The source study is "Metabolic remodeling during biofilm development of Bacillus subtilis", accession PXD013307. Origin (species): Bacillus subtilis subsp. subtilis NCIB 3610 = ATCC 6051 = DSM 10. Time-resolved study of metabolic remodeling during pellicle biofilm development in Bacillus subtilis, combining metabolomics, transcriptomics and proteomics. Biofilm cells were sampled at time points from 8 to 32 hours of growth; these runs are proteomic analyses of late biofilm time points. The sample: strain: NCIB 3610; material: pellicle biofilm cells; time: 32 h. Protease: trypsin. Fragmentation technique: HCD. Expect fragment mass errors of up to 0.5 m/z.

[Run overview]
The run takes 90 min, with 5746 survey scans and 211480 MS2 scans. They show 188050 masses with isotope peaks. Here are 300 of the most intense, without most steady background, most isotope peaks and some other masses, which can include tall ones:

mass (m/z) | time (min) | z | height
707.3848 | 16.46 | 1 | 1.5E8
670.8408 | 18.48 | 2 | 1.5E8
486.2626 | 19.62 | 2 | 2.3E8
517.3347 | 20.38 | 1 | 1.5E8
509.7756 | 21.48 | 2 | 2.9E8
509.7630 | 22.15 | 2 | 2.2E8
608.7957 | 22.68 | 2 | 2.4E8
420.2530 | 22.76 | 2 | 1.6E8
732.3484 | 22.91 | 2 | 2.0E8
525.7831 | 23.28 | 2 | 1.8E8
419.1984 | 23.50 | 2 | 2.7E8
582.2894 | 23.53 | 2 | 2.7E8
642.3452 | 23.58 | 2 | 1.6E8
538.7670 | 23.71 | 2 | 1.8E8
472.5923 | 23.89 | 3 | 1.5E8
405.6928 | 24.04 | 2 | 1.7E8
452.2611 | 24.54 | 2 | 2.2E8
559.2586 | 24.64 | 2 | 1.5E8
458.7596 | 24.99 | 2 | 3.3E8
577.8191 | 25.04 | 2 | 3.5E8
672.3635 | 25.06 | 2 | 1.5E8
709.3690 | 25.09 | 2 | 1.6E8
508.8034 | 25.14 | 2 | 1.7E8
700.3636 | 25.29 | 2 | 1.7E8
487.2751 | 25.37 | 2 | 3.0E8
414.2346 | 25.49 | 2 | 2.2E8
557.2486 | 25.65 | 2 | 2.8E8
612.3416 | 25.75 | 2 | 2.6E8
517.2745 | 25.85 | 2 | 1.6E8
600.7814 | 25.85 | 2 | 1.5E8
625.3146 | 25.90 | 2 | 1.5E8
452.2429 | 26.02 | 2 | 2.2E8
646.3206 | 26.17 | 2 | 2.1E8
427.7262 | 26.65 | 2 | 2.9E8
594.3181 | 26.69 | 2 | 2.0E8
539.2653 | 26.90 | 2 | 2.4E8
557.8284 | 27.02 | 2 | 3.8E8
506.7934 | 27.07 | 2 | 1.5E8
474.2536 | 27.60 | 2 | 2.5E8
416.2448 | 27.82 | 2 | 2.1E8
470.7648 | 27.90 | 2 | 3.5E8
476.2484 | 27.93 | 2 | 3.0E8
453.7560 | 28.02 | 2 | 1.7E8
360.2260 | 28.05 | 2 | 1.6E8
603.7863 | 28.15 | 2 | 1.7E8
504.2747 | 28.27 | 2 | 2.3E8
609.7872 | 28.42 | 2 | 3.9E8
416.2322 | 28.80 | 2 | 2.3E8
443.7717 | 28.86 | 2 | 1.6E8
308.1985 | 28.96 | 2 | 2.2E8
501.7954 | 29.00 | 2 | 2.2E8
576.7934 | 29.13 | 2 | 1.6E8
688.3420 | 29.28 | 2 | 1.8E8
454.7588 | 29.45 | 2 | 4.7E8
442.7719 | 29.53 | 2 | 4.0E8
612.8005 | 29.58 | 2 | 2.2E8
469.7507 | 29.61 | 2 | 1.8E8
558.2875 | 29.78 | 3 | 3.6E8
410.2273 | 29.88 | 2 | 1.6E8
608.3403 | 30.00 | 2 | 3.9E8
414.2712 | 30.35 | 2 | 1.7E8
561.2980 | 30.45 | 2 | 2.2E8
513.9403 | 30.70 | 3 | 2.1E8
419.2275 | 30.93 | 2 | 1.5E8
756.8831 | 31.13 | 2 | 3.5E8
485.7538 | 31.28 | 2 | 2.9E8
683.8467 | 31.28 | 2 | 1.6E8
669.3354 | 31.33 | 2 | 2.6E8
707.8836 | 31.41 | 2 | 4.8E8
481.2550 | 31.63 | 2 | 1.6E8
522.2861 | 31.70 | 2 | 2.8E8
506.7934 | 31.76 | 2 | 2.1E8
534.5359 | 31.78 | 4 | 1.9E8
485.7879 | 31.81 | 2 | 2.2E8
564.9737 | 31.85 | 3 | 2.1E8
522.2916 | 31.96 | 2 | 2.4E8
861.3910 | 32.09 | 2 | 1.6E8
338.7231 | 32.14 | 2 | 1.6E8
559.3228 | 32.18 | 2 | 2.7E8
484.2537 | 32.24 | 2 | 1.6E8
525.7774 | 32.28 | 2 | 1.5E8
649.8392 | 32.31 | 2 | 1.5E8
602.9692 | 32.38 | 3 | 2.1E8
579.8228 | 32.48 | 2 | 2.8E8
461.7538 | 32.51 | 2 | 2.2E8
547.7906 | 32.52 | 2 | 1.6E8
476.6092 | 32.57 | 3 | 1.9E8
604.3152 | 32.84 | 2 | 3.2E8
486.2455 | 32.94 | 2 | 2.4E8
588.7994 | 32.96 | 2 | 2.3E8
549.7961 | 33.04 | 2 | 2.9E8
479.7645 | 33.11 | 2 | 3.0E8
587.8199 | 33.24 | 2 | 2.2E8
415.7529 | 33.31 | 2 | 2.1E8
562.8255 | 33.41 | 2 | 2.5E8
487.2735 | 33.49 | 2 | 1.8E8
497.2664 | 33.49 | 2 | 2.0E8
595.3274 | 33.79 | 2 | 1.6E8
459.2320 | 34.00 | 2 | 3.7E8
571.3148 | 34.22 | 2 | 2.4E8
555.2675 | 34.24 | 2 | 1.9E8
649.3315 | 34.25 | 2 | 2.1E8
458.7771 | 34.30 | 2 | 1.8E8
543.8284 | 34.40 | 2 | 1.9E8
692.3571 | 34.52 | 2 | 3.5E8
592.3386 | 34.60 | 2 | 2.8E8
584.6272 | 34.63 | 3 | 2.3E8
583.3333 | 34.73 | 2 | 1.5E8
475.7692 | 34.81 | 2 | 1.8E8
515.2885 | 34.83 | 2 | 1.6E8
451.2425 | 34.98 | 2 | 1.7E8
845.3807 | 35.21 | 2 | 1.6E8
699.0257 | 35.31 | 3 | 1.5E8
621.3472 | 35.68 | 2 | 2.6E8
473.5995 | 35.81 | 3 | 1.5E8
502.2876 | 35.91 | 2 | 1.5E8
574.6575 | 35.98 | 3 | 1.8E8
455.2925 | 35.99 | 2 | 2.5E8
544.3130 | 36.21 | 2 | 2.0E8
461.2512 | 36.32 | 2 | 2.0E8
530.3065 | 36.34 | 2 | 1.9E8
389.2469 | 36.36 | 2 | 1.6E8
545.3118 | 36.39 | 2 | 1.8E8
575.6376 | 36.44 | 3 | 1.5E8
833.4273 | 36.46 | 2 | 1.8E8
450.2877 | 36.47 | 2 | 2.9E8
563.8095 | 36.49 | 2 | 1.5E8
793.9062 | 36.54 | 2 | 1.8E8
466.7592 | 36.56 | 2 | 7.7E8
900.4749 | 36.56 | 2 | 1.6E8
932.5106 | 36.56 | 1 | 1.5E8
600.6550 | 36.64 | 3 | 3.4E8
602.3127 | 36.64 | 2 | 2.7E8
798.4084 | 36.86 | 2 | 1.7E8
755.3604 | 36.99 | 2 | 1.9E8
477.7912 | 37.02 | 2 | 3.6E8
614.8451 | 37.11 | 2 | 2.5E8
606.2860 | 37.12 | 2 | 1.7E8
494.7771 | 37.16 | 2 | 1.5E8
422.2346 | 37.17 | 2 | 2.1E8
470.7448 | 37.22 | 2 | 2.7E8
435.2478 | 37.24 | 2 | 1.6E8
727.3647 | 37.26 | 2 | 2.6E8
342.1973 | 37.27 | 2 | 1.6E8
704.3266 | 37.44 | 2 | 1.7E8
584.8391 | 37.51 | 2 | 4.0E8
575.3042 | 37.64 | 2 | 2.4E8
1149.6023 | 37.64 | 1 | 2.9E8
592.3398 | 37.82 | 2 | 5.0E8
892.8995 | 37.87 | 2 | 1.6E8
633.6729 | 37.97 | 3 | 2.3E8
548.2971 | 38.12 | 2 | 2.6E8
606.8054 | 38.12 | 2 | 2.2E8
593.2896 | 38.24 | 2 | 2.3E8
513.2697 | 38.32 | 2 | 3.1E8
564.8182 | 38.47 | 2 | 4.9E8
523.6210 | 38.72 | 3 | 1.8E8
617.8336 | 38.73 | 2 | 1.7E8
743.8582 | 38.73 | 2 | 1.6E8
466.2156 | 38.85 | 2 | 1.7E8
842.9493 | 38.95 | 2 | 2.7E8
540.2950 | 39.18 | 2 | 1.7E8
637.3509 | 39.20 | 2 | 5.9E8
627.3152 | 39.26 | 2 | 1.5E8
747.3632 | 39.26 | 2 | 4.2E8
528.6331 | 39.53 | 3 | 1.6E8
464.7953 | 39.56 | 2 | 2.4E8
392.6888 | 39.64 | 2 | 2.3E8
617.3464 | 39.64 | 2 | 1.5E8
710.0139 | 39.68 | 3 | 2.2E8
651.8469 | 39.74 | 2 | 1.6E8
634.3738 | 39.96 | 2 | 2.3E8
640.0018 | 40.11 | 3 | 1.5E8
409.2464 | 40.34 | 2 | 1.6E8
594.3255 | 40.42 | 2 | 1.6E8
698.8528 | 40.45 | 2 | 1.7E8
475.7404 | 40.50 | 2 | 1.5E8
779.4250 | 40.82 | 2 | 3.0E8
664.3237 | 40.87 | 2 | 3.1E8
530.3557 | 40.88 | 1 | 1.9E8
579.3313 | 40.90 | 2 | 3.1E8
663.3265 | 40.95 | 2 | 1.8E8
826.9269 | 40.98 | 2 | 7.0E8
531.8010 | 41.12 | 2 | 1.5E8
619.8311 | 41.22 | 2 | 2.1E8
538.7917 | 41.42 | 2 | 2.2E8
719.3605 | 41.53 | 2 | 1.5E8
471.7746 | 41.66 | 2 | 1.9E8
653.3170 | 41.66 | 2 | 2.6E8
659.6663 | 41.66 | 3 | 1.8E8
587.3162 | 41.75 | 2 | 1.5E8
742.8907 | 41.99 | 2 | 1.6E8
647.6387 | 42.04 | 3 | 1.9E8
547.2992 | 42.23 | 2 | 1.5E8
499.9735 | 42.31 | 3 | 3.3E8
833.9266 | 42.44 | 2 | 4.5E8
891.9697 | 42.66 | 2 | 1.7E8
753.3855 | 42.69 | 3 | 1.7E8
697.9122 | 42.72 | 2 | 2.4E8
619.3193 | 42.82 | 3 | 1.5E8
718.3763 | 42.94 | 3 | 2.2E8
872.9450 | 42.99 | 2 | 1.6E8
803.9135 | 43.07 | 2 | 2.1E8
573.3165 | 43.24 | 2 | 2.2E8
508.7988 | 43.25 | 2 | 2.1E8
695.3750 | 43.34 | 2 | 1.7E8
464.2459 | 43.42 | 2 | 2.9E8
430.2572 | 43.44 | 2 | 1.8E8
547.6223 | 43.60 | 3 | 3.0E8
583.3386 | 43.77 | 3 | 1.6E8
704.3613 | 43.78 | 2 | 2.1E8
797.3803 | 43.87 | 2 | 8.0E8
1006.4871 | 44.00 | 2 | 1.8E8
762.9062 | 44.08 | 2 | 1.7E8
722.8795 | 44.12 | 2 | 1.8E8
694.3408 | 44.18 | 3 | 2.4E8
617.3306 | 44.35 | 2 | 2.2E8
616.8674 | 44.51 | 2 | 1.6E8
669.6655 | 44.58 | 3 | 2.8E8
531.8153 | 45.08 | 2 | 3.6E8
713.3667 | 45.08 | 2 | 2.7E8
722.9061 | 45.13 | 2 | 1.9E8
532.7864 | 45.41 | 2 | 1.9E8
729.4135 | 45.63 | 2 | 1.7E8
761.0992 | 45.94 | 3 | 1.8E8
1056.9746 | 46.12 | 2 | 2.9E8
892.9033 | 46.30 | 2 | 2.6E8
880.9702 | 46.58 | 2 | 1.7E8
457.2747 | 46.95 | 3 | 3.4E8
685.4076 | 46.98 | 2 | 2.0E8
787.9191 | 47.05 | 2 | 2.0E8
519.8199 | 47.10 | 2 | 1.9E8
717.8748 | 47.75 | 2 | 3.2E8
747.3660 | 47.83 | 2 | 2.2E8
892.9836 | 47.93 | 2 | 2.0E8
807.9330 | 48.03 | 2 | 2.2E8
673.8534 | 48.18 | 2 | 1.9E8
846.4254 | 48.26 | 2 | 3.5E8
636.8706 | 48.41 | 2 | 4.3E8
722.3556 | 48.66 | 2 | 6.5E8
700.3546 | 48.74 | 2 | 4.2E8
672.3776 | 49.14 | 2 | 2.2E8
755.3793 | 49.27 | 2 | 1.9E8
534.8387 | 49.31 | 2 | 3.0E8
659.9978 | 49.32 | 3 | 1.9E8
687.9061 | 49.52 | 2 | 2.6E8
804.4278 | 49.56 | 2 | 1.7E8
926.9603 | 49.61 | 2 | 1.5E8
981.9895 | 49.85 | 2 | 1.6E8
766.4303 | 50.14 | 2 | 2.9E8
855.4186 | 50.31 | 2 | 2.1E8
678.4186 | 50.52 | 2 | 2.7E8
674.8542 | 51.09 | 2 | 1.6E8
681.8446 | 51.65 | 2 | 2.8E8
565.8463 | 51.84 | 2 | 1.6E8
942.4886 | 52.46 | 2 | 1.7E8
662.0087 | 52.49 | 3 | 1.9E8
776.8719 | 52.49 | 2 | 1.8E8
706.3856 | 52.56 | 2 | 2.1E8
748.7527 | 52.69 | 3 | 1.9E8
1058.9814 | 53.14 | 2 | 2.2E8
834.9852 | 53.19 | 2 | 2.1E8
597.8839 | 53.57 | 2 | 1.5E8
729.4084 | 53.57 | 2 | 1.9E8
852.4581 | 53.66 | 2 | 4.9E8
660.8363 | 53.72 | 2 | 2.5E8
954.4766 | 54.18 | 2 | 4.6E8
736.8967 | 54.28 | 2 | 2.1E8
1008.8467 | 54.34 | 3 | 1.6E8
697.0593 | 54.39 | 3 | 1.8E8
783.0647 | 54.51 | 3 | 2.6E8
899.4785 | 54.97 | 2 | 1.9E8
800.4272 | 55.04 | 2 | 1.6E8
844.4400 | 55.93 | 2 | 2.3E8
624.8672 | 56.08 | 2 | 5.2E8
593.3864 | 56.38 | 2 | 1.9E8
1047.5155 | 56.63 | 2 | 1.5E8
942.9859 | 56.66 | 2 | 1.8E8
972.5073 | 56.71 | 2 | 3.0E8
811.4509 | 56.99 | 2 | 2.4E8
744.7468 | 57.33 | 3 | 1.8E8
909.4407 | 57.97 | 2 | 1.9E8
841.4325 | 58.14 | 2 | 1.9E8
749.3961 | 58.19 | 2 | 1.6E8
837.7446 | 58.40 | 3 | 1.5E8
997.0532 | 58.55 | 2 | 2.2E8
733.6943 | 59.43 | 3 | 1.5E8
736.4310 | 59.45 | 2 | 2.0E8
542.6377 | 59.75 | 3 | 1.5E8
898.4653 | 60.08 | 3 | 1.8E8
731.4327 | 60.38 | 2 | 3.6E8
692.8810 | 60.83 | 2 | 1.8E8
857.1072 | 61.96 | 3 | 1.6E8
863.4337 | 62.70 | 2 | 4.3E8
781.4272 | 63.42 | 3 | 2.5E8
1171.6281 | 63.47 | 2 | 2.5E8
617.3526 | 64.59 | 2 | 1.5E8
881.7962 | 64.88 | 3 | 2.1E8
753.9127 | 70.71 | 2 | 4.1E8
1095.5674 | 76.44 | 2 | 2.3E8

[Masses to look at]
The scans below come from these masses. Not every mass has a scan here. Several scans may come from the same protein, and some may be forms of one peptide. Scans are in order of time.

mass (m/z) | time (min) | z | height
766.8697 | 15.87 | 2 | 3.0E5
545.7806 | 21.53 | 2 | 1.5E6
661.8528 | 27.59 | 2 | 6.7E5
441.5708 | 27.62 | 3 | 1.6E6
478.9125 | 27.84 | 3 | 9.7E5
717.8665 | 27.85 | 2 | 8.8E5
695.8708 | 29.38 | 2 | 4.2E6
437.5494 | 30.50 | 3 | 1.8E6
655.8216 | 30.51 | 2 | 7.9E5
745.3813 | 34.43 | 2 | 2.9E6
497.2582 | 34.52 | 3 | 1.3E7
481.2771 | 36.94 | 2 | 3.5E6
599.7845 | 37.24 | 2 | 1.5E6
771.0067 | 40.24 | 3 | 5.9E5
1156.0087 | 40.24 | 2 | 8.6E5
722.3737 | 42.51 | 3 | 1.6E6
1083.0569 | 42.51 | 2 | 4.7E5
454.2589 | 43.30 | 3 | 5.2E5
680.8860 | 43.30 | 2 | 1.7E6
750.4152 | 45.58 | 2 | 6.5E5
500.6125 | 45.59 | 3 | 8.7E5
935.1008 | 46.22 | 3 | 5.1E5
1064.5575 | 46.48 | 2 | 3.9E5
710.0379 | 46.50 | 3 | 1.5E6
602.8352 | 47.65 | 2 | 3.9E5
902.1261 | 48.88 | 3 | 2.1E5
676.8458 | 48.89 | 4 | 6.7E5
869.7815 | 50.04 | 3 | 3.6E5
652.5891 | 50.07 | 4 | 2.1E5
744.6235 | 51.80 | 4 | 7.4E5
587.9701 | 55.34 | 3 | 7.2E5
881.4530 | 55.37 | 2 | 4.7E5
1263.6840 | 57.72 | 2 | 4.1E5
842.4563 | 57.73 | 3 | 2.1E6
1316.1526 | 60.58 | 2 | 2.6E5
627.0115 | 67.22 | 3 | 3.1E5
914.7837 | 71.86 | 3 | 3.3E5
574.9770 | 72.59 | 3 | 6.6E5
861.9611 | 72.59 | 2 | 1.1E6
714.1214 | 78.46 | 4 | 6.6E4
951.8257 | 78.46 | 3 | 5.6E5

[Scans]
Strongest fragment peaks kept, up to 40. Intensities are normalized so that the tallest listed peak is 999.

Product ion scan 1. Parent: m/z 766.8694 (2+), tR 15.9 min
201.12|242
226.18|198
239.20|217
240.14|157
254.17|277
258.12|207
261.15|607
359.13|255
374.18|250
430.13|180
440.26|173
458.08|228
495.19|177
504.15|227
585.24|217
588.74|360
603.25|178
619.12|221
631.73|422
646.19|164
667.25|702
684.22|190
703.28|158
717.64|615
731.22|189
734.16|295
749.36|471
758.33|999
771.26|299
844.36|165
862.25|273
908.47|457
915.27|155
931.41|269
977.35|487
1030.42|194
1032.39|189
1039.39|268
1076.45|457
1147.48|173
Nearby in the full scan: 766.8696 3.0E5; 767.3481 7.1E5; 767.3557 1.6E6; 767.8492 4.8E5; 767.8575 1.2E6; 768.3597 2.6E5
Peak labels: 239.20: b2-H2O, 374.18: y3, 585.24: b5-NH3 or y5-H2O, 603.25: y5, 731.22: y6, 758.33: parent-H2O 2+, 844.36: y7, 931.41: y8, 1032.39: y9, 1147.48: y10
Proposed sequence: KQEDTSLQNDQAR [0.99]

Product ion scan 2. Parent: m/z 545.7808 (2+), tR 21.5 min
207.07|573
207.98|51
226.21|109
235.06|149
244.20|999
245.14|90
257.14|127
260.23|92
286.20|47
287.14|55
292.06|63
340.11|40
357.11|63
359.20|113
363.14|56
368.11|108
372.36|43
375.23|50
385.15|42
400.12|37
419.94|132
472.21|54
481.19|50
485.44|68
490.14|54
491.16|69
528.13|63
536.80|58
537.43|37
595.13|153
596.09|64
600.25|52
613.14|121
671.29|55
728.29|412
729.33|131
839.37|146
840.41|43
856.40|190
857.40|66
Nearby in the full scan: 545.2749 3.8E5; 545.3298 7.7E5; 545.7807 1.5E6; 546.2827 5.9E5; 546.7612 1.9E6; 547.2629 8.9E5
Peak labels: 207.07: a2, 235.06: b2, 244.20: y2, 359.20: y3, 363.14: b3, 472.21: y4, 491.16: b5, 536.80: parent-H2O 2+, 600.25: y5, 671.29: y6, 728.29: y7, 729.33: y7 iso1, 839.37: y8-NH3, 840.41: y8-NH3 iso1, 856.40: y8, 857.40: y8 iso1
Proposed sequence: AYQGAQIDPK [0.99]

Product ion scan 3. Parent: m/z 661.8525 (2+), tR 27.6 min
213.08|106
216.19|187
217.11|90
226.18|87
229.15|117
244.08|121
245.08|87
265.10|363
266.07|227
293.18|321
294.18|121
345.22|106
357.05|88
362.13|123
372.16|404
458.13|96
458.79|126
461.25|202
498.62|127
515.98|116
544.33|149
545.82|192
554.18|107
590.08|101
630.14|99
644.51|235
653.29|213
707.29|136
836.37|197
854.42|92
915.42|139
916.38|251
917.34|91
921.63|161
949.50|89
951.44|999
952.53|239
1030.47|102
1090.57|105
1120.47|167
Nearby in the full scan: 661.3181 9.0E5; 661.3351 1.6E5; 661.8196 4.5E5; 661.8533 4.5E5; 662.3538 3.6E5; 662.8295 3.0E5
Peak labels: 216.19: b2, 229.15: y2-NH3, 372.16: b3, 544.33: y5, 554.18: y9 2+, 707.29: y6, 836.37: b7, 854.42: y7, 949.50: b8, 951.44: y8, 952.53: y8 iso1, 1090.57: y9-NH3
Proposed sequence: SQRPFYGIQAR [0.99]

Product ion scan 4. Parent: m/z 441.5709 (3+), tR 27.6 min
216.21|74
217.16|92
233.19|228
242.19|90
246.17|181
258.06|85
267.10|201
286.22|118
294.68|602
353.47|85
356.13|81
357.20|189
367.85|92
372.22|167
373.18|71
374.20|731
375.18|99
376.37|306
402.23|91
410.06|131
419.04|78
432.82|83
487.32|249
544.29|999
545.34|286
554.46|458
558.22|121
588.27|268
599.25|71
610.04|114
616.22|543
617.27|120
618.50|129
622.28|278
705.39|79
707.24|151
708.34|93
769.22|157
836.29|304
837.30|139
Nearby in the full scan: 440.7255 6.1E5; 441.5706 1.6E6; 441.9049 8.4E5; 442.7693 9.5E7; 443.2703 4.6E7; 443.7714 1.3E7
Same neutral mass as scan 3, at another charge and at about the same time. The peaks in common include that scan's b2, b3, b7, y5, y6 and y9 2+.
Peak labels: 216.21: b2, 246.17: y2, 357.20: y3-NH3, 372.22: b3, 374.20: y3, 375.18: y3 iso1, 487.32: y4, 544.29: y5, 545.34: y5 iso1, 554.46: y9 2+, 599.25: b5-NH3, 616.22: b5, 617.27: b5 iso1, 618.50: y10 2+, 707.24: y6, 836.29: b7, 837.30: b7 iso1
Proposed sequence: SQRPFYGIQAR [0.99]

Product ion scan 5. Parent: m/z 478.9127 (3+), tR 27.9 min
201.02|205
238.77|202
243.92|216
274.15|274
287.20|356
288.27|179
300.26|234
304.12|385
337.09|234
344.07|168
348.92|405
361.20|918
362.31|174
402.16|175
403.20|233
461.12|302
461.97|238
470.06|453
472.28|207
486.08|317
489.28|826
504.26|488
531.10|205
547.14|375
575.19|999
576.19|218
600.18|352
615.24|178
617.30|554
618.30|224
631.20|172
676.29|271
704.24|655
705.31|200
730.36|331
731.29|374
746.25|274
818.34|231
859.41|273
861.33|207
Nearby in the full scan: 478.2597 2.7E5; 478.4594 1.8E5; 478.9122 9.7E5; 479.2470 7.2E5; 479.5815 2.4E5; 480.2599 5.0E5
Peak labels: 304.12: b2, 361.20: y2, 362.31: y2 iso1, 403.20: b3, 489.28: y3, 504.26: b4, 575.19: b5, 576.19: b5 iso1, 617.30: y4, 618.30: y4 iso1, 631.20: b10 2+, 704.24: b6, 705.31: b6 iso1, 731.29: y5, 818.34: b7
Proposed sequence: FRVTAENQQWR [0.99]

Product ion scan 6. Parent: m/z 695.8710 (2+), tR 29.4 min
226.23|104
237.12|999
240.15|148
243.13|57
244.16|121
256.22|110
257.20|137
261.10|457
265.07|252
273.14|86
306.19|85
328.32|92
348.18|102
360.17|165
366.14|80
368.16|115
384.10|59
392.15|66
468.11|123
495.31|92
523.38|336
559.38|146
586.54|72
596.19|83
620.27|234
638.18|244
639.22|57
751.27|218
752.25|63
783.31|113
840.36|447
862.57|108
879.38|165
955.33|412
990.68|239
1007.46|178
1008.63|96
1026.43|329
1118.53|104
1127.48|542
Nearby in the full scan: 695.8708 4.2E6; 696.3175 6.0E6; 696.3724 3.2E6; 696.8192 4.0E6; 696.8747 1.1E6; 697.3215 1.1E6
Peak labels: 243.13: y2-H2O, 244.16: y2-NH3, 256.22: b3, 261.10: y2, 360.17: y3, 366.14: b4-H2O, 384.10: b4, 495.31: b5-NH3, 523.38: y4, 559.38: y9-H2O 2+, 620.27: y5-H2O, 638.18: y5, 639.22: y5 iso1, 751.27: y6, 752.25: y6 iso1, 879.38: y7, 1007.46: y8, 1008.63: y8 iso1, 1118.53: y9-NH3
Proposed sequence: AIAQQQLDYVNK [0.99]

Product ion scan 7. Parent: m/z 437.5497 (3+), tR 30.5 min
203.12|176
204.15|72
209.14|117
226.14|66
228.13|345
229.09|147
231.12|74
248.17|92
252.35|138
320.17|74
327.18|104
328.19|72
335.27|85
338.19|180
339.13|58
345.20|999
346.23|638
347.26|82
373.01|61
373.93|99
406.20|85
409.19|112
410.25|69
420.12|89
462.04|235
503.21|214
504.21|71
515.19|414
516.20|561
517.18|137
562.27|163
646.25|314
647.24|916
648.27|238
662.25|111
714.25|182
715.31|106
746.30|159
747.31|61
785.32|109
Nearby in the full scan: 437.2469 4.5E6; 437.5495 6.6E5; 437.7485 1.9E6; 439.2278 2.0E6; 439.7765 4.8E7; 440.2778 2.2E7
Peak labels: 248.17: a3, 252.35: y5 2+, 335.27: y3, 406.20: y4, 462.04: y9 2+, 503.21: y5, 504.21: y5 iso1, 562.27: y11 2+, 714.25: y7, 715.31: y7 iso1, 785.32: y8
Proposed sequence: GMSLHAPNPAGMK [0.99]

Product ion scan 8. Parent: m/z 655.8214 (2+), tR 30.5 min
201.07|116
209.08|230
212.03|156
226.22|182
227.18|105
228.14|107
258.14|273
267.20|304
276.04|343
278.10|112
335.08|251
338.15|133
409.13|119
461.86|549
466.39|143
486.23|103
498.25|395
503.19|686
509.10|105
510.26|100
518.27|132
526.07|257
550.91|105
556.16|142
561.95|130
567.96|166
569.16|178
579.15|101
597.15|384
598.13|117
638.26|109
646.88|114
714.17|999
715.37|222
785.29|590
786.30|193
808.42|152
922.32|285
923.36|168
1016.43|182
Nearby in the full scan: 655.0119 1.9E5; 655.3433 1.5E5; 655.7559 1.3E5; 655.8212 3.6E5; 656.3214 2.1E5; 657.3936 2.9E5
Same neutral mass as scan 7, in a different charge state and at about the same time. The peaks in common include scan 7's y3, y5, y7, y8, y9 2+ and y11 2+.
Peak labels: 276.04: b3, 278.10: y2, 335.08: y3, 461.86: y9 2+, 486.23: y5-NH3, 503.19: y5, 518.27: y10 2+, 526.07: b5, 561.95: y11 2+, 569.16: a6, 579.15: b6-H2O, 597.15: b6, 598.13: b6 iso1, 646.88: parent-H2O 2+, 714.17: y7, 785.29: y8, 786.30: y8 iso1, 808.42: b8, 922.32: y9, 923.36: y9 iso1, 1016.43: b11-NH3
Proposed sequence: GMSLHAPNPAGMK [0.99]

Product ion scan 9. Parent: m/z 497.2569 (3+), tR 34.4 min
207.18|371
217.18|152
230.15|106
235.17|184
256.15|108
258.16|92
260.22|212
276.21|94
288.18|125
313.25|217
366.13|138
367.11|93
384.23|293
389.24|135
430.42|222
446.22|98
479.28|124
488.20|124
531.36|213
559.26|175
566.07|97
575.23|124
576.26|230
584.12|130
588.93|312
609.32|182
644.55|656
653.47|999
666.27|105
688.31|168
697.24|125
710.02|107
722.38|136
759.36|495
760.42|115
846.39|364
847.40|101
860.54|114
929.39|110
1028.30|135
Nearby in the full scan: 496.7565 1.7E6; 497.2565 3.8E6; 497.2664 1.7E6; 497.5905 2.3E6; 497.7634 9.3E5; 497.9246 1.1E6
Peak labels: 260.22: y2, 430.42: y7 2+, 446.22: y4, 488.20: y8 2+ or a5, 531.36: y9 2+, 566.07: b10 2+, 588.93: y10 2+, 609.32: y5, 644.55: y11-H2O 2+, 653.47: y11 2+, 710.02: y12 2+, 722.38: y6
Proposed sequence: AIEDSDHIYSVIK [0.99]

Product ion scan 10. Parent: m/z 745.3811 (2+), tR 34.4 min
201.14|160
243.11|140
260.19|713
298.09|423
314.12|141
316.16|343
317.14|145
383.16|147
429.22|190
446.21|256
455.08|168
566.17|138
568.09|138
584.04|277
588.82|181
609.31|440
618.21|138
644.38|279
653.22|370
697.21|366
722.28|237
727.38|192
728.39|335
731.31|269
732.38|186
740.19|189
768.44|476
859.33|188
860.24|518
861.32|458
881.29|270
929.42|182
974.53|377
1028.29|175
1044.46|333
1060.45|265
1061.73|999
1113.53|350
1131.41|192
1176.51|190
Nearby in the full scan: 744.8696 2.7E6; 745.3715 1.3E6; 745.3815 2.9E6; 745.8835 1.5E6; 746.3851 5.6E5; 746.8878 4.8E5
Same neutral mass as scan 9, in a different charge state and at about the same time. Shared peaks include that scan's y2, y4, y5, y6, y10 2+ and y11 2+.
Peak labels: 243.11: y2-NH3, 260.19: y2, 314.12: b3, 429.22: b4, 446.21: y4, 588.82: y10 2+, 609.31: y5, 644.38: y11-H2O 2+, 653.22: y11 2+, 722.28: y6, 768.44: b7, 859.33: y7, 881.29: b8, 974.53: y8, 1044.46: b9, 1061.73: y9, 1113.53: b10-H2O, 1131.41: b10, 1176.51: y10
Proposed sequence: AIEDSDHIYSVIK [0.99]

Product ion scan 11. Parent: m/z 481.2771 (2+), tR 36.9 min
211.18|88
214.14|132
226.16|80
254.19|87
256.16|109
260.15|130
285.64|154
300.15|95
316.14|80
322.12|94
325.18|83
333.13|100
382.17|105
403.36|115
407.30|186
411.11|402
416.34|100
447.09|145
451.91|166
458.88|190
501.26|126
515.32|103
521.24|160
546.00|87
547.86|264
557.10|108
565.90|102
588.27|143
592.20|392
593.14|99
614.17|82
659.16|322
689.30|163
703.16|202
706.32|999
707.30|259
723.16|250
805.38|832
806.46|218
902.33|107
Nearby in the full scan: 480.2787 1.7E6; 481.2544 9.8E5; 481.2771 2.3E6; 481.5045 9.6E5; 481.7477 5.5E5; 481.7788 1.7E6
Peak labels: 256.16: b3, 260.15: y2, 403.36: y7 2+, 407.30: y3, 521.24: y4, 592.20: y5, 593.14: y5 iso1, 689.30: y6-NH3, 706.32: y6, 707.30: y6 iso1, 805.38: y7, 806.46: y7 iso1
Proposed sequence: GVVNANFLK [0.99]

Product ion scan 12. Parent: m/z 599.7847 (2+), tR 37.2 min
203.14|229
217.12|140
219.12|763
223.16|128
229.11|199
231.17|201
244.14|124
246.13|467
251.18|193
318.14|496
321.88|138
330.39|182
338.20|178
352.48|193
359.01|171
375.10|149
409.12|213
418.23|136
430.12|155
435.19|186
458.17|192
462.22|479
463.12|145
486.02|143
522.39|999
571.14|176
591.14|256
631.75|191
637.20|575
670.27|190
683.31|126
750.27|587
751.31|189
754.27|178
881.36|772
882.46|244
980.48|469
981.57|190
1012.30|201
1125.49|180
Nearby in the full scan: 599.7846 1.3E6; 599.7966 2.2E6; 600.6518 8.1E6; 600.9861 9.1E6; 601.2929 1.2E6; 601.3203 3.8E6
Peak labels: 219.12: b2, 318.14: b3, 338.20: y2, 418.23: y3-NH3, 435.19: y3, 522.39: y4, 637.20: y5, 750.27: y6, 751.31: y6 iso1, 881.36: y7, 882.46: y7 iso1, 980.48: y8, 981.57: y8 iso1
Proposed sequence: SMVMIDSPYR [0.99]

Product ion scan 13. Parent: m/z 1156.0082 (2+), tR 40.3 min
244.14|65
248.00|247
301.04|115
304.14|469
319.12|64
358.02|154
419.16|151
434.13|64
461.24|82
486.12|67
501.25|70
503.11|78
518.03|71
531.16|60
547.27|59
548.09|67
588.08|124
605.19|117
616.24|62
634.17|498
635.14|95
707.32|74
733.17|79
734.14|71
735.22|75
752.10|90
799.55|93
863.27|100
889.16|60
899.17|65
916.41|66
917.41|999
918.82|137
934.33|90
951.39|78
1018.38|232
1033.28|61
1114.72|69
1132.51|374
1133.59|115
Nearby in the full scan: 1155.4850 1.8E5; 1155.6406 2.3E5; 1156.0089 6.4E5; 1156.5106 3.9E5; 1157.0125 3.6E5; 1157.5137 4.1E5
Peak labels: 248.00: b2, 304.14: y2, 419.16: y3, 434.13: b3, 531.16: b4-NH3, 547.27: y4, 548.09: b4, 588.08: b5-NH3, 605.19: b5, 616.24: y5-H2O, 634.17: y5, 635.14: y5 iso1, 707.32: y13-H2O 2+, 735.22: b6-NH3, 752.10: b6, 863.27: b7-NH3, 917.41: y8, 934.33: b8-NH3, 951.39: b8, 1018.38: y9, 1033.28: b9-NH3, 1132.51: y10, 1133.59: y10 iso1
Proposed sequence: SC(+57.02)WNGFQAVENTPSVSQDER [0.99]

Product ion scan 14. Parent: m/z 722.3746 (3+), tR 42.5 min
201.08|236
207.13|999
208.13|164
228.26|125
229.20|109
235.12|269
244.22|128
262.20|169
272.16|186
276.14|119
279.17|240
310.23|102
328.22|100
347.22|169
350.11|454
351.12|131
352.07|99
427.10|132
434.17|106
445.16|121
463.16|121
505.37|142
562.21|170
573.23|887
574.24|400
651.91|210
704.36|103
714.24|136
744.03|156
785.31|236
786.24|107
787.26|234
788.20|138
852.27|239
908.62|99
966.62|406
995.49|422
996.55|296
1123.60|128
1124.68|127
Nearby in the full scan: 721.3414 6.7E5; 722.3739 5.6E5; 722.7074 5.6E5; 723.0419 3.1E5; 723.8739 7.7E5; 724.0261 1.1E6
Peak labels: 207.13: a2, 235.12: b2, 347.22: y3, 350.11: b3, 351.12: b3 iso1, 445.16: b4-H2O, 463.16: b4, 562.21: y10 2+, 573.23: y5, 574.24: y5 iso1, 744.03: y13 2+, 785.31: y7, 786.24: y7 iso1, 787.26: y14 2+, 852.27: y15 2+, 908.62: y16 2+, 995.49: y9, 996.55: y9 iso1, 1123.60: y10
Proposed sequence: AYDLESYTVKPLPDPETVK [0.99]

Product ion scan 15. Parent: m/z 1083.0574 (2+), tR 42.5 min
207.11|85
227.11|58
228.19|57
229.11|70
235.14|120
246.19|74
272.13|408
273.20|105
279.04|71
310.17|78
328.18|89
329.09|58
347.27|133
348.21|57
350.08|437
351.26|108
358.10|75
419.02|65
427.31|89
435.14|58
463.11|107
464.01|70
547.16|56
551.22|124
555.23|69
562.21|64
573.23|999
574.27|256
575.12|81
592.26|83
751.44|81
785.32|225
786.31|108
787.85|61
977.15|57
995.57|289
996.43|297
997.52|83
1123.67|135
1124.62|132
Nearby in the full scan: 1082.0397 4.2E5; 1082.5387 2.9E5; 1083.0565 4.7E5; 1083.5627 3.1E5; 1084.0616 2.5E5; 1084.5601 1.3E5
The same neutral mass as scan 14, at another charge and at about the same time. Recurring here: scan 14's b3, b4, y3, y5, y7, y9, y10 and y10 2+.
Peak labels: 207.11: a2, 229.11: y2-NH3, 235.14: b2, 246.19: y2, 347.27: y3, 350.08: b3, 351.26: b3 iso1, 435.14: a4, 463.11: b4, 555.23: y5-H2O, 562.21: y10 2+, 573.23: y5, 592.26: b5, 785.32: y7, 786.31: y7 iso1, 995.57: y9, 1123.67: y10
Proposed sequence: AYDLESYTVKPLPDPETVK [0.99]

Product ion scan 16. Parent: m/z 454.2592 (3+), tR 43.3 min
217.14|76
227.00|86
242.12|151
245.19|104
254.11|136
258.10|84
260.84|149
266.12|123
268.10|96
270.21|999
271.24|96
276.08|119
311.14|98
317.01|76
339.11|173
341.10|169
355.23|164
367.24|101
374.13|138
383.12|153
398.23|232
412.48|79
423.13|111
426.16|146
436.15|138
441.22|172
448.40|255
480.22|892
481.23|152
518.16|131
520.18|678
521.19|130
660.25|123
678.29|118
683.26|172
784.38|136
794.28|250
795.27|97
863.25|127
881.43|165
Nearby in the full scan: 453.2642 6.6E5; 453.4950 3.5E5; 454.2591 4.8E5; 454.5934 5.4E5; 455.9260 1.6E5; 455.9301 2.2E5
Peak labels: 242.12: a2, 258.10: y2-H2O, 260.84: y4 2+, 270.21: b2, 276.08: y2, 367.24: b3, 412.48: b7-H2O 2+, 423.13: y3, 441.22: y7 2+, 448.40: parent-H2O 3+, 480.22: b4, 481.23: b4 iso1, 520.18: y4, 521.19: y4 iso1, 683.26: y5, 784.38: y6, 881.43: y7
Proposed sequence: RIPLPTYPFEK [0.99]

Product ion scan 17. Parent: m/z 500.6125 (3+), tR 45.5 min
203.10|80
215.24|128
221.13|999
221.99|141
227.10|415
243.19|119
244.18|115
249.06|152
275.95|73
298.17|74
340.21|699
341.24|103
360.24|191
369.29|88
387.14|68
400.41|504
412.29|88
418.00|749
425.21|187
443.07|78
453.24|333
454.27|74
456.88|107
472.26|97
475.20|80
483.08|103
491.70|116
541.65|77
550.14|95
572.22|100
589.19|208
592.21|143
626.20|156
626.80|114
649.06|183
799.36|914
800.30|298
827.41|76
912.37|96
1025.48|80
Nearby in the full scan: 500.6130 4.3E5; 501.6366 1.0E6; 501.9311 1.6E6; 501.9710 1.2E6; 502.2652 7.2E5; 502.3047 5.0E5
Peak labels: 221.13: a2, 249.06: b2, 360.24: y3, 400.41: y7 2+, 418.00: y11 3+, 456.88: y8 2+, 475.20: y4 or b4, 572.22: y5-NH3, 589.19: y5, 626.20: y11 2+, 799.36: y7, 800.30: y7 iso1, 912.37: y8, 1025.48: b9 or y9
Proposed sequence: TFPELIPLNDGKR [0.99]

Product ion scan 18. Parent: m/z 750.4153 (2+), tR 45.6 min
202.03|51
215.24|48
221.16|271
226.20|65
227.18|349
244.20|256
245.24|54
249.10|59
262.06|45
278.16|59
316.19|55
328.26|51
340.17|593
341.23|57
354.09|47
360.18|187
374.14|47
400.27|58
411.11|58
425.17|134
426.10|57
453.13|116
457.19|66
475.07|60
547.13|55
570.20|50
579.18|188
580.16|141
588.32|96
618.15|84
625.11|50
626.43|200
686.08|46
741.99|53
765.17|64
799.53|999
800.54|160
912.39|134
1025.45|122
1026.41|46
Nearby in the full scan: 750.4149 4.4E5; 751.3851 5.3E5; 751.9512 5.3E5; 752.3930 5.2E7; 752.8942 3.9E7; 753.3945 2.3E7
Same neutral mass as scan 17, at another charge and at about the same time. The peaks in common include that scan's b2, y3, y7, y7 2+, y8 and y11 2+.
Peak labels: 221.16: a2, 249.10: b2, 360.18: y3, 400.27: y7 2+, 570.20: b5-H2O, 588.32: b5, 626.43: y11 2+, 799.53: y7, 800.54: y7 iso1, 912.39: y8, 1025.45: y9 or b9
Proposed sequence: TFPELIPLNDGKR [0.99]

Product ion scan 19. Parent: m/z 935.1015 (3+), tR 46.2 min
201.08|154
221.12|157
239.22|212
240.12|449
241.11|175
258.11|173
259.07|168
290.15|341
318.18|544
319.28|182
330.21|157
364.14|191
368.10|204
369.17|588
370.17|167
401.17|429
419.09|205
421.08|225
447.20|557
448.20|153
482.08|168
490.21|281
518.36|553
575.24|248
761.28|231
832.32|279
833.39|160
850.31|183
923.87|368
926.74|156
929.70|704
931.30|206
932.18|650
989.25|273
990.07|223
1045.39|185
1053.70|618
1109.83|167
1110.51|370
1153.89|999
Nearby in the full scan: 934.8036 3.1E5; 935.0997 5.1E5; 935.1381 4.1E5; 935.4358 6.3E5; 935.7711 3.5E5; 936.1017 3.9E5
Peak labels: 239.22: b2-H2O, 240.12: b2-NH3, 290.15: y2, 368.10: b3-H2O, 369.17: b3-NH3, 370.17: b3-NH3 iso1, 419.09: y3, 832.32: b14-H2O 2+, 931.30: y15 2+, 989.25: y16 2+, 1109.83: y18 2+
Proposed sequence: QQELSLQDYAYTLQTGREEMEDR [0.90]

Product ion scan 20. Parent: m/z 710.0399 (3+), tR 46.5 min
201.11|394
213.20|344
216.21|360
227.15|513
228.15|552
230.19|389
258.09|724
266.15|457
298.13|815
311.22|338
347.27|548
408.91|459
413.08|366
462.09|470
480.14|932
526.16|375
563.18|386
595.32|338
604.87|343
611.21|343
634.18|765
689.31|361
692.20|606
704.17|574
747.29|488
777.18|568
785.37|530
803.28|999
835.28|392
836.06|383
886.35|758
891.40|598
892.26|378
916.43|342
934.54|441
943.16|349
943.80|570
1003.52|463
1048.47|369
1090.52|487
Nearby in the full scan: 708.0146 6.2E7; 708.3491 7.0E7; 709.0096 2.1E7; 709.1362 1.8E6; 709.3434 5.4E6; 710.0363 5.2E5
Peak labels: 266.15: b2, 347.27: y3, 480.14: b4, 563.18: b11 2+, 634.18: b6, 689.31: y6, 704.17: parent-H2O 3+, 747.29: b7, 803.28: y7, 891.40: b9 or b17 2+, 916.43: y8, 1003.52: y9, 1090.52: y10
Proposed sequence: HQTIPGISGFSSLNDQVSLK [0.50]; HQTIPGISGFSSLNDQVSIK [0.50]
The I/L forms fit the peaks equally well.

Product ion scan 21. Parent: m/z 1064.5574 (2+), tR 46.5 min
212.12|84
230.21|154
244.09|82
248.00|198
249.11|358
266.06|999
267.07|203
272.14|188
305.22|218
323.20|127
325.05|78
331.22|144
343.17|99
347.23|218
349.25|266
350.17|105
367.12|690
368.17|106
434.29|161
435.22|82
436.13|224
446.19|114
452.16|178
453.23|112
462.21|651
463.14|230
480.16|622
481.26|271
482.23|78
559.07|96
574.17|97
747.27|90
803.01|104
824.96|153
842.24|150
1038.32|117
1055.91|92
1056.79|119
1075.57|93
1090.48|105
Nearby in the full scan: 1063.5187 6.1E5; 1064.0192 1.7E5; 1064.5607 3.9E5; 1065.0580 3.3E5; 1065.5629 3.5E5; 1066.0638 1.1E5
Peak labels: 248.00: b2-H2O, 249.11: b2-NH3, 266.06: b2, 347.23: y3, 367.12: b3, 368.17: b3 iso1, 446.19: y4, 452.16: a4, 462.21: b4-H2O, 480.16: b4, 481.26: b4 iso1, 574.17: y5, 747.27: b7, 824.96: y16 2+, 1038.32: b10, 1090.48: y10
Proposed sequence: HQTIPGISGFSSLNDQVSLK [0.45]; HQTIPGISGFSSLNDQVSIK [0.45]
The I/L forms fit the peaks equally well.

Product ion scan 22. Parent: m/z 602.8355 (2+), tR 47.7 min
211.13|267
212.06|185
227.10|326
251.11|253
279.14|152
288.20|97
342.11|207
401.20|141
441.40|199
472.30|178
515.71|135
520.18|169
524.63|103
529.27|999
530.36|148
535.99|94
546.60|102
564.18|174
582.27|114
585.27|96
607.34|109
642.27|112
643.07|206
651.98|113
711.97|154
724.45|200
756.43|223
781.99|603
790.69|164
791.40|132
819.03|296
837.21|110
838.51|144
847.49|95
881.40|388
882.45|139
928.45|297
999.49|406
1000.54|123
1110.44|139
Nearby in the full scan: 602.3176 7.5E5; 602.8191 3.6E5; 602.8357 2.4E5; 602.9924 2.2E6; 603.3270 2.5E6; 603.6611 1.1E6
Against scan 16, the neutral mass is about 156.10 Da lighter. Recurring here: scan 16's y4, y7 and y7 2+. Shifted by that mass: scan 16's b3 to 211.13 (b2 here).
Peak labels: 211.13: b2, 342.11: y5 2+, 441.40: y7 2+, 520.18: y4, 881.40: y7, 882.45: y7 iso1
Proposed sequence: IPLPTYPFEK [0.99]

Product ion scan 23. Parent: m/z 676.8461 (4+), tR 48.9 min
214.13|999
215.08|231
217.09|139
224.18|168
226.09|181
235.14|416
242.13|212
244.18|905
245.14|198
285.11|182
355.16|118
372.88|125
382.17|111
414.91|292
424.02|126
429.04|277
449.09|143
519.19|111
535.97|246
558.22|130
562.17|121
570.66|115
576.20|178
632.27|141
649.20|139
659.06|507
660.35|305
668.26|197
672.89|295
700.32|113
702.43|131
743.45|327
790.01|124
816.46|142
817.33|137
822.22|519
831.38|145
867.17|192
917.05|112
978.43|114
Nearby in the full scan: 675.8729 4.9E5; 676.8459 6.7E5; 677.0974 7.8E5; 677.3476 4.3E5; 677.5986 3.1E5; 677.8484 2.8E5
Peak labels: 214.13: a2, 224.18: b2-H2O, 226.09: y2-H2O, 242.13: b2, 244.18: y2, 355.16: y3-H2O, 649.20: y17 3+, 659.06: y11 2+, 700.32: y6, 702.43: y12 2+, 822.22: y21 3+, 831.38: y7, 867.17: y15 2+, 978.43: y8
Proposed sequence: QIPHFHLVDVDSSNHFMILTEPK [0.99]

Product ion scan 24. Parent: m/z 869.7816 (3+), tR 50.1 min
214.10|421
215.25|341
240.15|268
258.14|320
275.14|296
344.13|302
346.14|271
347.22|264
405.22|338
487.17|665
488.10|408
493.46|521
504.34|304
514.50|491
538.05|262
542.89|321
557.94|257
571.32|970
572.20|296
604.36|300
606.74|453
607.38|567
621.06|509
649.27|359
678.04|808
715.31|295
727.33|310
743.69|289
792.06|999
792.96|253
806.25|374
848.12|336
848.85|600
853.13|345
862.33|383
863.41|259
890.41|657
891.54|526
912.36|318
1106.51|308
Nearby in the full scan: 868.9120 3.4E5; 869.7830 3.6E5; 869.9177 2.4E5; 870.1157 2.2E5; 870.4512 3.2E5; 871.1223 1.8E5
Peak labels: 214.10: b2, 275.14: y2, 346.14: y3, 493.46: y4, 514.50: b8 2+, 542.89: b9 2+, 571.32: b10 2+, 621.06: b11 2+ or y5, 649.27: b12 2+, 678.04: b13 2+, 715.31: a6, 727.33: b14 2+, 792.06: b15 2+, 848.85: b16 2+, 890.41: b7, 912.36: y7
Proposed sequence: GRPVFWFHGGVGGVEIYQQFAQK [0.99]

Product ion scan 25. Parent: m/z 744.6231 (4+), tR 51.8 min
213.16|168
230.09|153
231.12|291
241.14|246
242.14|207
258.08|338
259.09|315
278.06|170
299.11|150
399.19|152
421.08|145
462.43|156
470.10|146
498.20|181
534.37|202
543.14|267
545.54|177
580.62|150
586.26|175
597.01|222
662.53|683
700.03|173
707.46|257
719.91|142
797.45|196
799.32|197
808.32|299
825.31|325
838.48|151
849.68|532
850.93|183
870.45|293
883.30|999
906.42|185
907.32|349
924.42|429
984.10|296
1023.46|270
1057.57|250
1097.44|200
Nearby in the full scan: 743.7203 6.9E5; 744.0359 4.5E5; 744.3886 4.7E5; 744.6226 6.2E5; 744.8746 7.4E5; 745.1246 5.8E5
Peak labels: 231.12: a2, 278.06: y2, 399.19: a4, 462.43: y4, 534.37: y16 3+, 808.32: y8, 849.68: y17 2+, 907.32: y9
Proposed sequence: EEAPC(+57.02)YISSLKPSIGHGELVSGMAALMK [0.90]

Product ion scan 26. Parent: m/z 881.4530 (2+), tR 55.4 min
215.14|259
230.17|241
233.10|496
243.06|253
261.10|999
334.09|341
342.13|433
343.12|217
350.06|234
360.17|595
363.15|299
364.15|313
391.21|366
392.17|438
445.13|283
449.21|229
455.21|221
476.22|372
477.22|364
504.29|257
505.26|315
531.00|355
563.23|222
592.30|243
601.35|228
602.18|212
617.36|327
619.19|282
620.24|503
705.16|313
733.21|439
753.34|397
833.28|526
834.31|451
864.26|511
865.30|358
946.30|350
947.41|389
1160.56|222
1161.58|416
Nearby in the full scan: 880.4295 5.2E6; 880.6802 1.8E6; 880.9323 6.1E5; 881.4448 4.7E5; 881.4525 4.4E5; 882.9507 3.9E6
Peak labels: 233.10: a2, 243.06: b2-H2O, 261.10: b2, 342.13: b3-H2O, 360.17: b3, 445.13: a4, 455.21: b4-H2O, 617.36: y5, 833.28: y7, 946.30: y8, 1160.56: y10
Proposed sequence: EMVIETLLSENNLEK [0.90]

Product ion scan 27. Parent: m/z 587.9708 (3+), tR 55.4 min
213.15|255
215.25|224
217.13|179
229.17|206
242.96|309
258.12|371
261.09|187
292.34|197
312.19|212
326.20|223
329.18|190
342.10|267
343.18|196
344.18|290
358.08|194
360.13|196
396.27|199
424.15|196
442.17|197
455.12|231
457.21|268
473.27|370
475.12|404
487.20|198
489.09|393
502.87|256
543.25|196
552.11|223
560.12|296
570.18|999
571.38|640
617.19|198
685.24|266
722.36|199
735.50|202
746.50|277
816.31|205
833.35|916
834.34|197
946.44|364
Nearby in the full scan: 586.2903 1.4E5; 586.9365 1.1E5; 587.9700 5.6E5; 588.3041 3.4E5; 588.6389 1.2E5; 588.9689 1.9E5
The same neutral mass as scan 26, in a different charge state and at about the same time. Shared peaks include that scan's b2, b3, y5, y7 and y8.
Peak labels: 242.96: b2-H2O, 258.12: y2-H2O, 261.09: b2, 342.10: b3-H2O, 360.13: b3, 455.12: b4-H2O, 473.27: b4, 617.19: y5, 685.24: b6-H2O, 746.50: y6, 816.31: b7, 833.35: y7, 834.34: y7 iso1, 946.44: y8
Proposed sequence: EMVIETLLSENNLEK [0.99]

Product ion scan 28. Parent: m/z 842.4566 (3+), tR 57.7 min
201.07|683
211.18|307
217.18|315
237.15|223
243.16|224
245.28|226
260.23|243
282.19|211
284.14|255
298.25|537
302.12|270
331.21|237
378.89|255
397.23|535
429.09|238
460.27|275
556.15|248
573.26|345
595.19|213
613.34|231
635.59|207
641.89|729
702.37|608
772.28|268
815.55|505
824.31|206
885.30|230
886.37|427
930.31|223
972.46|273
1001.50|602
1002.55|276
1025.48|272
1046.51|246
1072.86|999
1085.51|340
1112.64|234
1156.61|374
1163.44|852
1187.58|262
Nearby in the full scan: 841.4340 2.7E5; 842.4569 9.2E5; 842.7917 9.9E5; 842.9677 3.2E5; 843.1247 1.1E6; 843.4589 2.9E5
Peak labels: 201.07: b2, 243.16: y2-NH3, 260.23: y2, 284.14: b3-H2O, 302.12: b3, 331.21: y3, 460.27: y4, 573.26: y5, 613.34: b12-H2O 2+, 641.89: y12 2+, 702.37: y6, 815.55: y7, 886.37: y8, 972.46: b9, 1001.50: y9, 1002.55: y9 iso1, 1085.51: b10, 1112.64: y21 2+, 1156.61: b11, 1163.44: y22 2+
Proposed sequence: TVTYIEAHGIASPLADAIEIEALK [0.99]

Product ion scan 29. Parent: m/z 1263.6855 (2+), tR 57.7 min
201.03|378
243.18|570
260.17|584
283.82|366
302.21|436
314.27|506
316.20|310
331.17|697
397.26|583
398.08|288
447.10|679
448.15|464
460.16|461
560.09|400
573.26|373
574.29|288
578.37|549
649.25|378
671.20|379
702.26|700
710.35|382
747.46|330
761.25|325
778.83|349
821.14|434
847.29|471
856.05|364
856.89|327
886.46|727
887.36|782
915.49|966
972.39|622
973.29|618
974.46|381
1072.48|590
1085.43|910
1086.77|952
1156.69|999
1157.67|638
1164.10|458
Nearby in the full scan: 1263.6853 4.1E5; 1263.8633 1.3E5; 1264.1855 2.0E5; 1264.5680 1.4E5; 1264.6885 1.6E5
Peak labels: 201.03: b2, 260.17: y2, 302.21: b3, 331.17: y3, 447.10: b4-H2O, 460.16: y4, 573.26: y5, 578.37: b5, 702.26: y6, 886.46: y8, 915.49: b8, 972.39: b9, 1072.48: y10, 1085.43: b10, 1156.69: b11, 1157.67: b11 iso1
Proposed sequence: TVTYIEAHGIASPLADAIEIEALK with an M+1 precursor [0.99]

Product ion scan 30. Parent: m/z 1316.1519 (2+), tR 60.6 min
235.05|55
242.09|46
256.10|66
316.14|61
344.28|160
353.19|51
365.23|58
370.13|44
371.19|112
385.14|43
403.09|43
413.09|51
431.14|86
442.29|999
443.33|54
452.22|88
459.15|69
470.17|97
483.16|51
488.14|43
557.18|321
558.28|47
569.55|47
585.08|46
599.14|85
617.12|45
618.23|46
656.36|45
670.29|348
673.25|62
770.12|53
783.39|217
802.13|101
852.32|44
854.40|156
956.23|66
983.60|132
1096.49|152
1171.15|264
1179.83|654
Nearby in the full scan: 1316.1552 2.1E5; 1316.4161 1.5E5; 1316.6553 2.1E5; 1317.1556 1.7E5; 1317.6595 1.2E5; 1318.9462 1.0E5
Peak labels: 256.10: b3-H2O, 353.19: b4-H2O, 371.19: b4, 385.14: y3, 442.29: y4, 443.33: y4 iso1, 452.22: b5-H2O, 470.17: b5, 557.18: y5, 558.28: y5 iso1, 599.14: b6-H2O, 617.12: b6, 670.29: y6, 783.39: y7, 854.40: y8, 983.60: y9, 1096.49: y10, 1179.83: y23 2+
Proposed sequence: SSVPVFSGNAENGSSDLEALLDGPLR [0.90]

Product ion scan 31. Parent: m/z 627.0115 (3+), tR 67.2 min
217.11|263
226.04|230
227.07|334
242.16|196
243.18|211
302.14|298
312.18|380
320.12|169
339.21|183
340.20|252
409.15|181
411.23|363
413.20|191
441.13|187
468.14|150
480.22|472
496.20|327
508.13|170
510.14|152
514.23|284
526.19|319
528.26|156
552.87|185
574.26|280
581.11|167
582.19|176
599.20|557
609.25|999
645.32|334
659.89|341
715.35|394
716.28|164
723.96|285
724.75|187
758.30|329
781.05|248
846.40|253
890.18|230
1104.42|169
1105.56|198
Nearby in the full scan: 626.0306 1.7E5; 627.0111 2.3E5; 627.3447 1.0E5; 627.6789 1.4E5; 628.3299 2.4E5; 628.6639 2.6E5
Peak labels: 217.11: b4 2+, 302.14: b3-H2O, 320.12: b3, 496.20: y9 2+ or b9 2+, 552.87: y10 2+, 574.26: y5, 609.25: y11 2+, 645.32: y6, 659.89: y12 2+, 723.96: y13 2+, 758.30: y7, 846.40: y15 2+, 1104.42: y10
Proposed sequence: TSMLQTINTMLASIAKR [0.99]

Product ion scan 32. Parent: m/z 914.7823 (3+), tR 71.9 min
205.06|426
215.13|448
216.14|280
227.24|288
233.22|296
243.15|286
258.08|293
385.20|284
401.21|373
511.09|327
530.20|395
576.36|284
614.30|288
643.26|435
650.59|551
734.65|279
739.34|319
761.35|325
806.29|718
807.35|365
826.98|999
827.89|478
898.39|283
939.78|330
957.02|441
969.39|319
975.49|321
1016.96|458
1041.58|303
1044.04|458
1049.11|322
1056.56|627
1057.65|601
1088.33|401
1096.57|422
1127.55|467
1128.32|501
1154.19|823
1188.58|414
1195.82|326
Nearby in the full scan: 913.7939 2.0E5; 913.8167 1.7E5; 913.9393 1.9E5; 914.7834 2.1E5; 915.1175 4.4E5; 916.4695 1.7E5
Peak labels: 205.06: b2, 401.21: y3, 530.20: y4, 614.30: b12 2+, 643.26: y5, 734.65: b14-NH3 2+, 806.29: y6, 969.39: y7, 1016.96: y17 2+, 1056.56: y8, 1127.55: y9
Proposed sequence: GFMTDSAPLHGIEQMASYYIEIIR [0.99]

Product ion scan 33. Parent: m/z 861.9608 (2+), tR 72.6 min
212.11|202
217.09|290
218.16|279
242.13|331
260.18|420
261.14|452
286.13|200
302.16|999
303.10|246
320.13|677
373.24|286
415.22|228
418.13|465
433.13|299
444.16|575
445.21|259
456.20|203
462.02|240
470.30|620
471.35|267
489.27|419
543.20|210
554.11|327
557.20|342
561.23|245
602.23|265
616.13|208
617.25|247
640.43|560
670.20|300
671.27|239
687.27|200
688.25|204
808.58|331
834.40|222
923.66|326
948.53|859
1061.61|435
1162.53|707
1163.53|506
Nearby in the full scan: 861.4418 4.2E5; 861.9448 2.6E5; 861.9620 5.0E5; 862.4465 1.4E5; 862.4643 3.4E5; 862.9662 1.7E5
Against scan 31, the neutral mass is about 156.11 Da lighter. The peaks in common include scan 31's b3. Shifted by that mass: that scan's y6 to 489.27 (y5 here), y7 to 602.23 (y6 here), y10 to 948.53 (y9 here).
Peak labels: 218.16: y2, 302.16: b3-H2O, 320.13: b3, 415.22: b4-H2O, 418.13: y4 or y8 2+, 433.13: b4, 489.27: y5, 543.20: b5-H2O, 561.23: b5, 602.23: y6, 834.40: y8, 948.53: y9, 1061.61: y10, 1162.53: y11, 1163.53: y11 iso1
Proposed sequence: TSMLQTINTMLASIAK [0.99]

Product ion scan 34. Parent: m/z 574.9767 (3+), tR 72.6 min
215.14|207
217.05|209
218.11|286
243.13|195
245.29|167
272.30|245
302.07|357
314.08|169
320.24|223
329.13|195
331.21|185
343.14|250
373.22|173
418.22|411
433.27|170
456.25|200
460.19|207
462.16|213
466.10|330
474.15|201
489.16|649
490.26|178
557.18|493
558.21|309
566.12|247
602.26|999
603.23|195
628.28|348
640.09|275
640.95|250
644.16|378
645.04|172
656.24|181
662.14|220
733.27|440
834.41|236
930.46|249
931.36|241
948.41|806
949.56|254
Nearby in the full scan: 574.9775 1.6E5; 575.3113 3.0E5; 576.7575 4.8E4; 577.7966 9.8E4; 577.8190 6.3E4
Same neutral mass as scan 33, in a different charge state and at about the same time. The peaks in common include that scan's y2, y5, y6, y8 and y9.
Peak labels: 218.11: y2, 245.29: y5 2+, 302.07: y6 2+ or b3-H2O, 314.08: y3-NH3, 331.21: y3, 418.22: y4, 489.16: y5, 490.26: y5 iso1, 602.26: y6, 603.23: y6 iso1, 644.16: b12-H2O 2+ or b6-H2O, 662.14: b6, 733.27: y7, 834.41: y8, 930.46: y9-H2O, 948.41: y9, 949.56: y9 iso1
Proposed sequence: TSMLQTINTMLASIAK [0.99]

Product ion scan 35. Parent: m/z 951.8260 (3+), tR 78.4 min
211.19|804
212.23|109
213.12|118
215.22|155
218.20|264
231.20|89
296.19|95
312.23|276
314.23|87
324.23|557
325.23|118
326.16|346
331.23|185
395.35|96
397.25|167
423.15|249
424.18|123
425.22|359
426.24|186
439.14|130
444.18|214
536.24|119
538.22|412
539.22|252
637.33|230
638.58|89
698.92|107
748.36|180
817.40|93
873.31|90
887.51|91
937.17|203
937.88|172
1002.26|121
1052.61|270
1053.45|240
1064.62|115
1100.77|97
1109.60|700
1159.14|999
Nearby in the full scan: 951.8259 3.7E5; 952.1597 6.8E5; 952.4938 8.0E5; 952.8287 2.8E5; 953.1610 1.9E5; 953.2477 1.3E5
Peak labels: 215.22: b2, 218.20: y2, 312.23: b3, 314.23: y3-NH3, 331.23: y3, 397.25: a4, 425.22: b4, 444.18: y4, 538.22: b5, 637.33: b6, 937.88: y16 2+, 1002.26: y17 2+, 1052.61: y18 2+, 1064.62: y9
Proposed sequence: VDPLIVLTELQAC(+57.02)HTVQDMMDLIAK [0.99]

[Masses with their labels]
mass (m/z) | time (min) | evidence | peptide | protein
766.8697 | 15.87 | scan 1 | KQEDTSLQNDQAR | pksR
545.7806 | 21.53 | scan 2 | AYQGAQIDPK | pksR
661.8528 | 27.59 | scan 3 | SQRPFYGIQAR | pksR
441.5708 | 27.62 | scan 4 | SQRPFYGIQAR | pksR
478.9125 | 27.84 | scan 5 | FRVTAENQQWR | pksR
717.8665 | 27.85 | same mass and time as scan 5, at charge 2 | FRVTAENQQWR | pksR
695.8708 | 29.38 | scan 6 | AIAQQQLDYVNK | pksR
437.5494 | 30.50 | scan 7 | GMSLHAPNPAGMK | pksR
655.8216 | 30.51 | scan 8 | GMSLHAPNPAGMK | pksR
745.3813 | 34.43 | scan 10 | AIEDSDHIYSVIK | pksR
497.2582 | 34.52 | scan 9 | AIEDSDHIYSVIK | pksR
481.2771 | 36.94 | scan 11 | GVVNANFLK | pksR
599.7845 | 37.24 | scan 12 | SMVMIDSPYR | pksR
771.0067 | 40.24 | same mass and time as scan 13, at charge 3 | SC(+57.02)WNGFQAVENTPSVSQDER | pksR
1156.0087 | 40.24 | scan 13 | SC(+57.02)WNGFQAVENTPSVSQDER | pksR
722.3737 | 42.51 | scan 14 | AYDLESYTVKPLPDPETVK | pksR
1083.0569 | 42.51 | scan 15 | AYDLESYTVKPLPDPETVK | pksR
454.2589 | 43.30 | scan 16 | RIPLPTYPFEK | pksR
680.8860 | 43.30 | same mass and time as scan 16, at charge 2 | RIPLPTYPFEK | pksR
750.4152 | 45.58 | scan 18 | TFPELIPLNDGKR | pksR
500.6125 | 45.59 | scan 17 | TFPELIPLNDGKR | pksR
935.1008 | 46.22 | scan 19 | QQELSLQDYAYTLQTGREEMEDR | pksR
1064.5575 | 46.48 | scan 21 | HQTIPGISGFSSLNDQVSLK (I or L uncertain) | pksR
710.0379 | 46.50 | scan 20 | HQTIPGISGFSSLNDQVSLK (I or L uncertain) | pksR
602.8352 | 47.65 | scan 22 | IPLPTYPFEK | pksR
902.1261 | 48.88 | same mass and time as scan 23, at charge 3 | QIPHFHLVDVDSSNHFMILTEPK | pksR
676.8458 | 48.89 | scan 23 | QIPHFHLVDVDSSNHFMILTEPK | pksR
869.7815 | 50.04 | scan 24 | GRPVFWFHGGVGGVEIYQQFAQK | pksR
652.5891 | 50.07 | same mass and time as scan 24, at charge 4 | GRPVFWFHGGVGGVEIYQQFAQK | pksR
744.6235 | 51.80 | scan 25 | EEAPC(+57.02)YISSLKPSIGHGELVSGMAALMK | pksR
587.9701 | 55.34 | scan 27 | EMVIETLLSENNLEK | pksR
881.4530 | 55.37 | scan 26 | EMVIETLLSENNLEK | pksR
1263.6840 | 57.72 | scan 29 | TVTYIEAHGIASPLADAIEIEALK with an M+1 precursor | pksR
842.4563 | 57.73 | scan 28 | TVTYIEAHGIASPLADAIEIEALK | pksR
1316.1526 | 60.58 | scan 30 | SSVPVFSGNAENGSSDLEALLDGPLR | pksR
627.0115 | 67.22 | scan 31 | TSMLQTINTMLASIAKR | pksR
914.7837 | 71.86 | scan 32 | GFMTDSAPLHGIEQMASYYIEIIR | pksR
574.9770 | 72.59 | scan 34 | TSMLQTINTMLASIAK | pksR
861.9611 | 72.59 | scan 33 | TSMLQTINTMLASIAK | pksR
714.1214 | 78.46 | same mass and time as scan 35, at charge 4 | VDPLIVLTELQAC(+57.02)HTVQDMMDLIAK | pksR
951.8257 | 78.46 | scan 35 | VDPLIVLTELQAC(+57.02)HTVQDMMDLIAK | pksR

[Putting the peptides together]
- Scans 1, 2, 3, 4, 5, 6, 7, 8, 9, 10, 11, 12, 13, 14, 15, 16, 17, 18, 19, 20, 21, 22, 23, 24, 25, 26, 27, 28, 29, 30, 31, 32, 33, 34 and 35: 26 peptides of Polyketide synthase PksR (pksR, O31784). These scans cover residues 1758-1770, 1780-1792, 1798-1831, 1847-1874, 1881-1900, 1904-1914, 1977-2011, 2039-2079, 2103-2113, 2115-2134, 2182-2290, 2326-2335, 2347-2363, 2418-2436, 2476-2498 and 2515-2523 of its 2543 residues.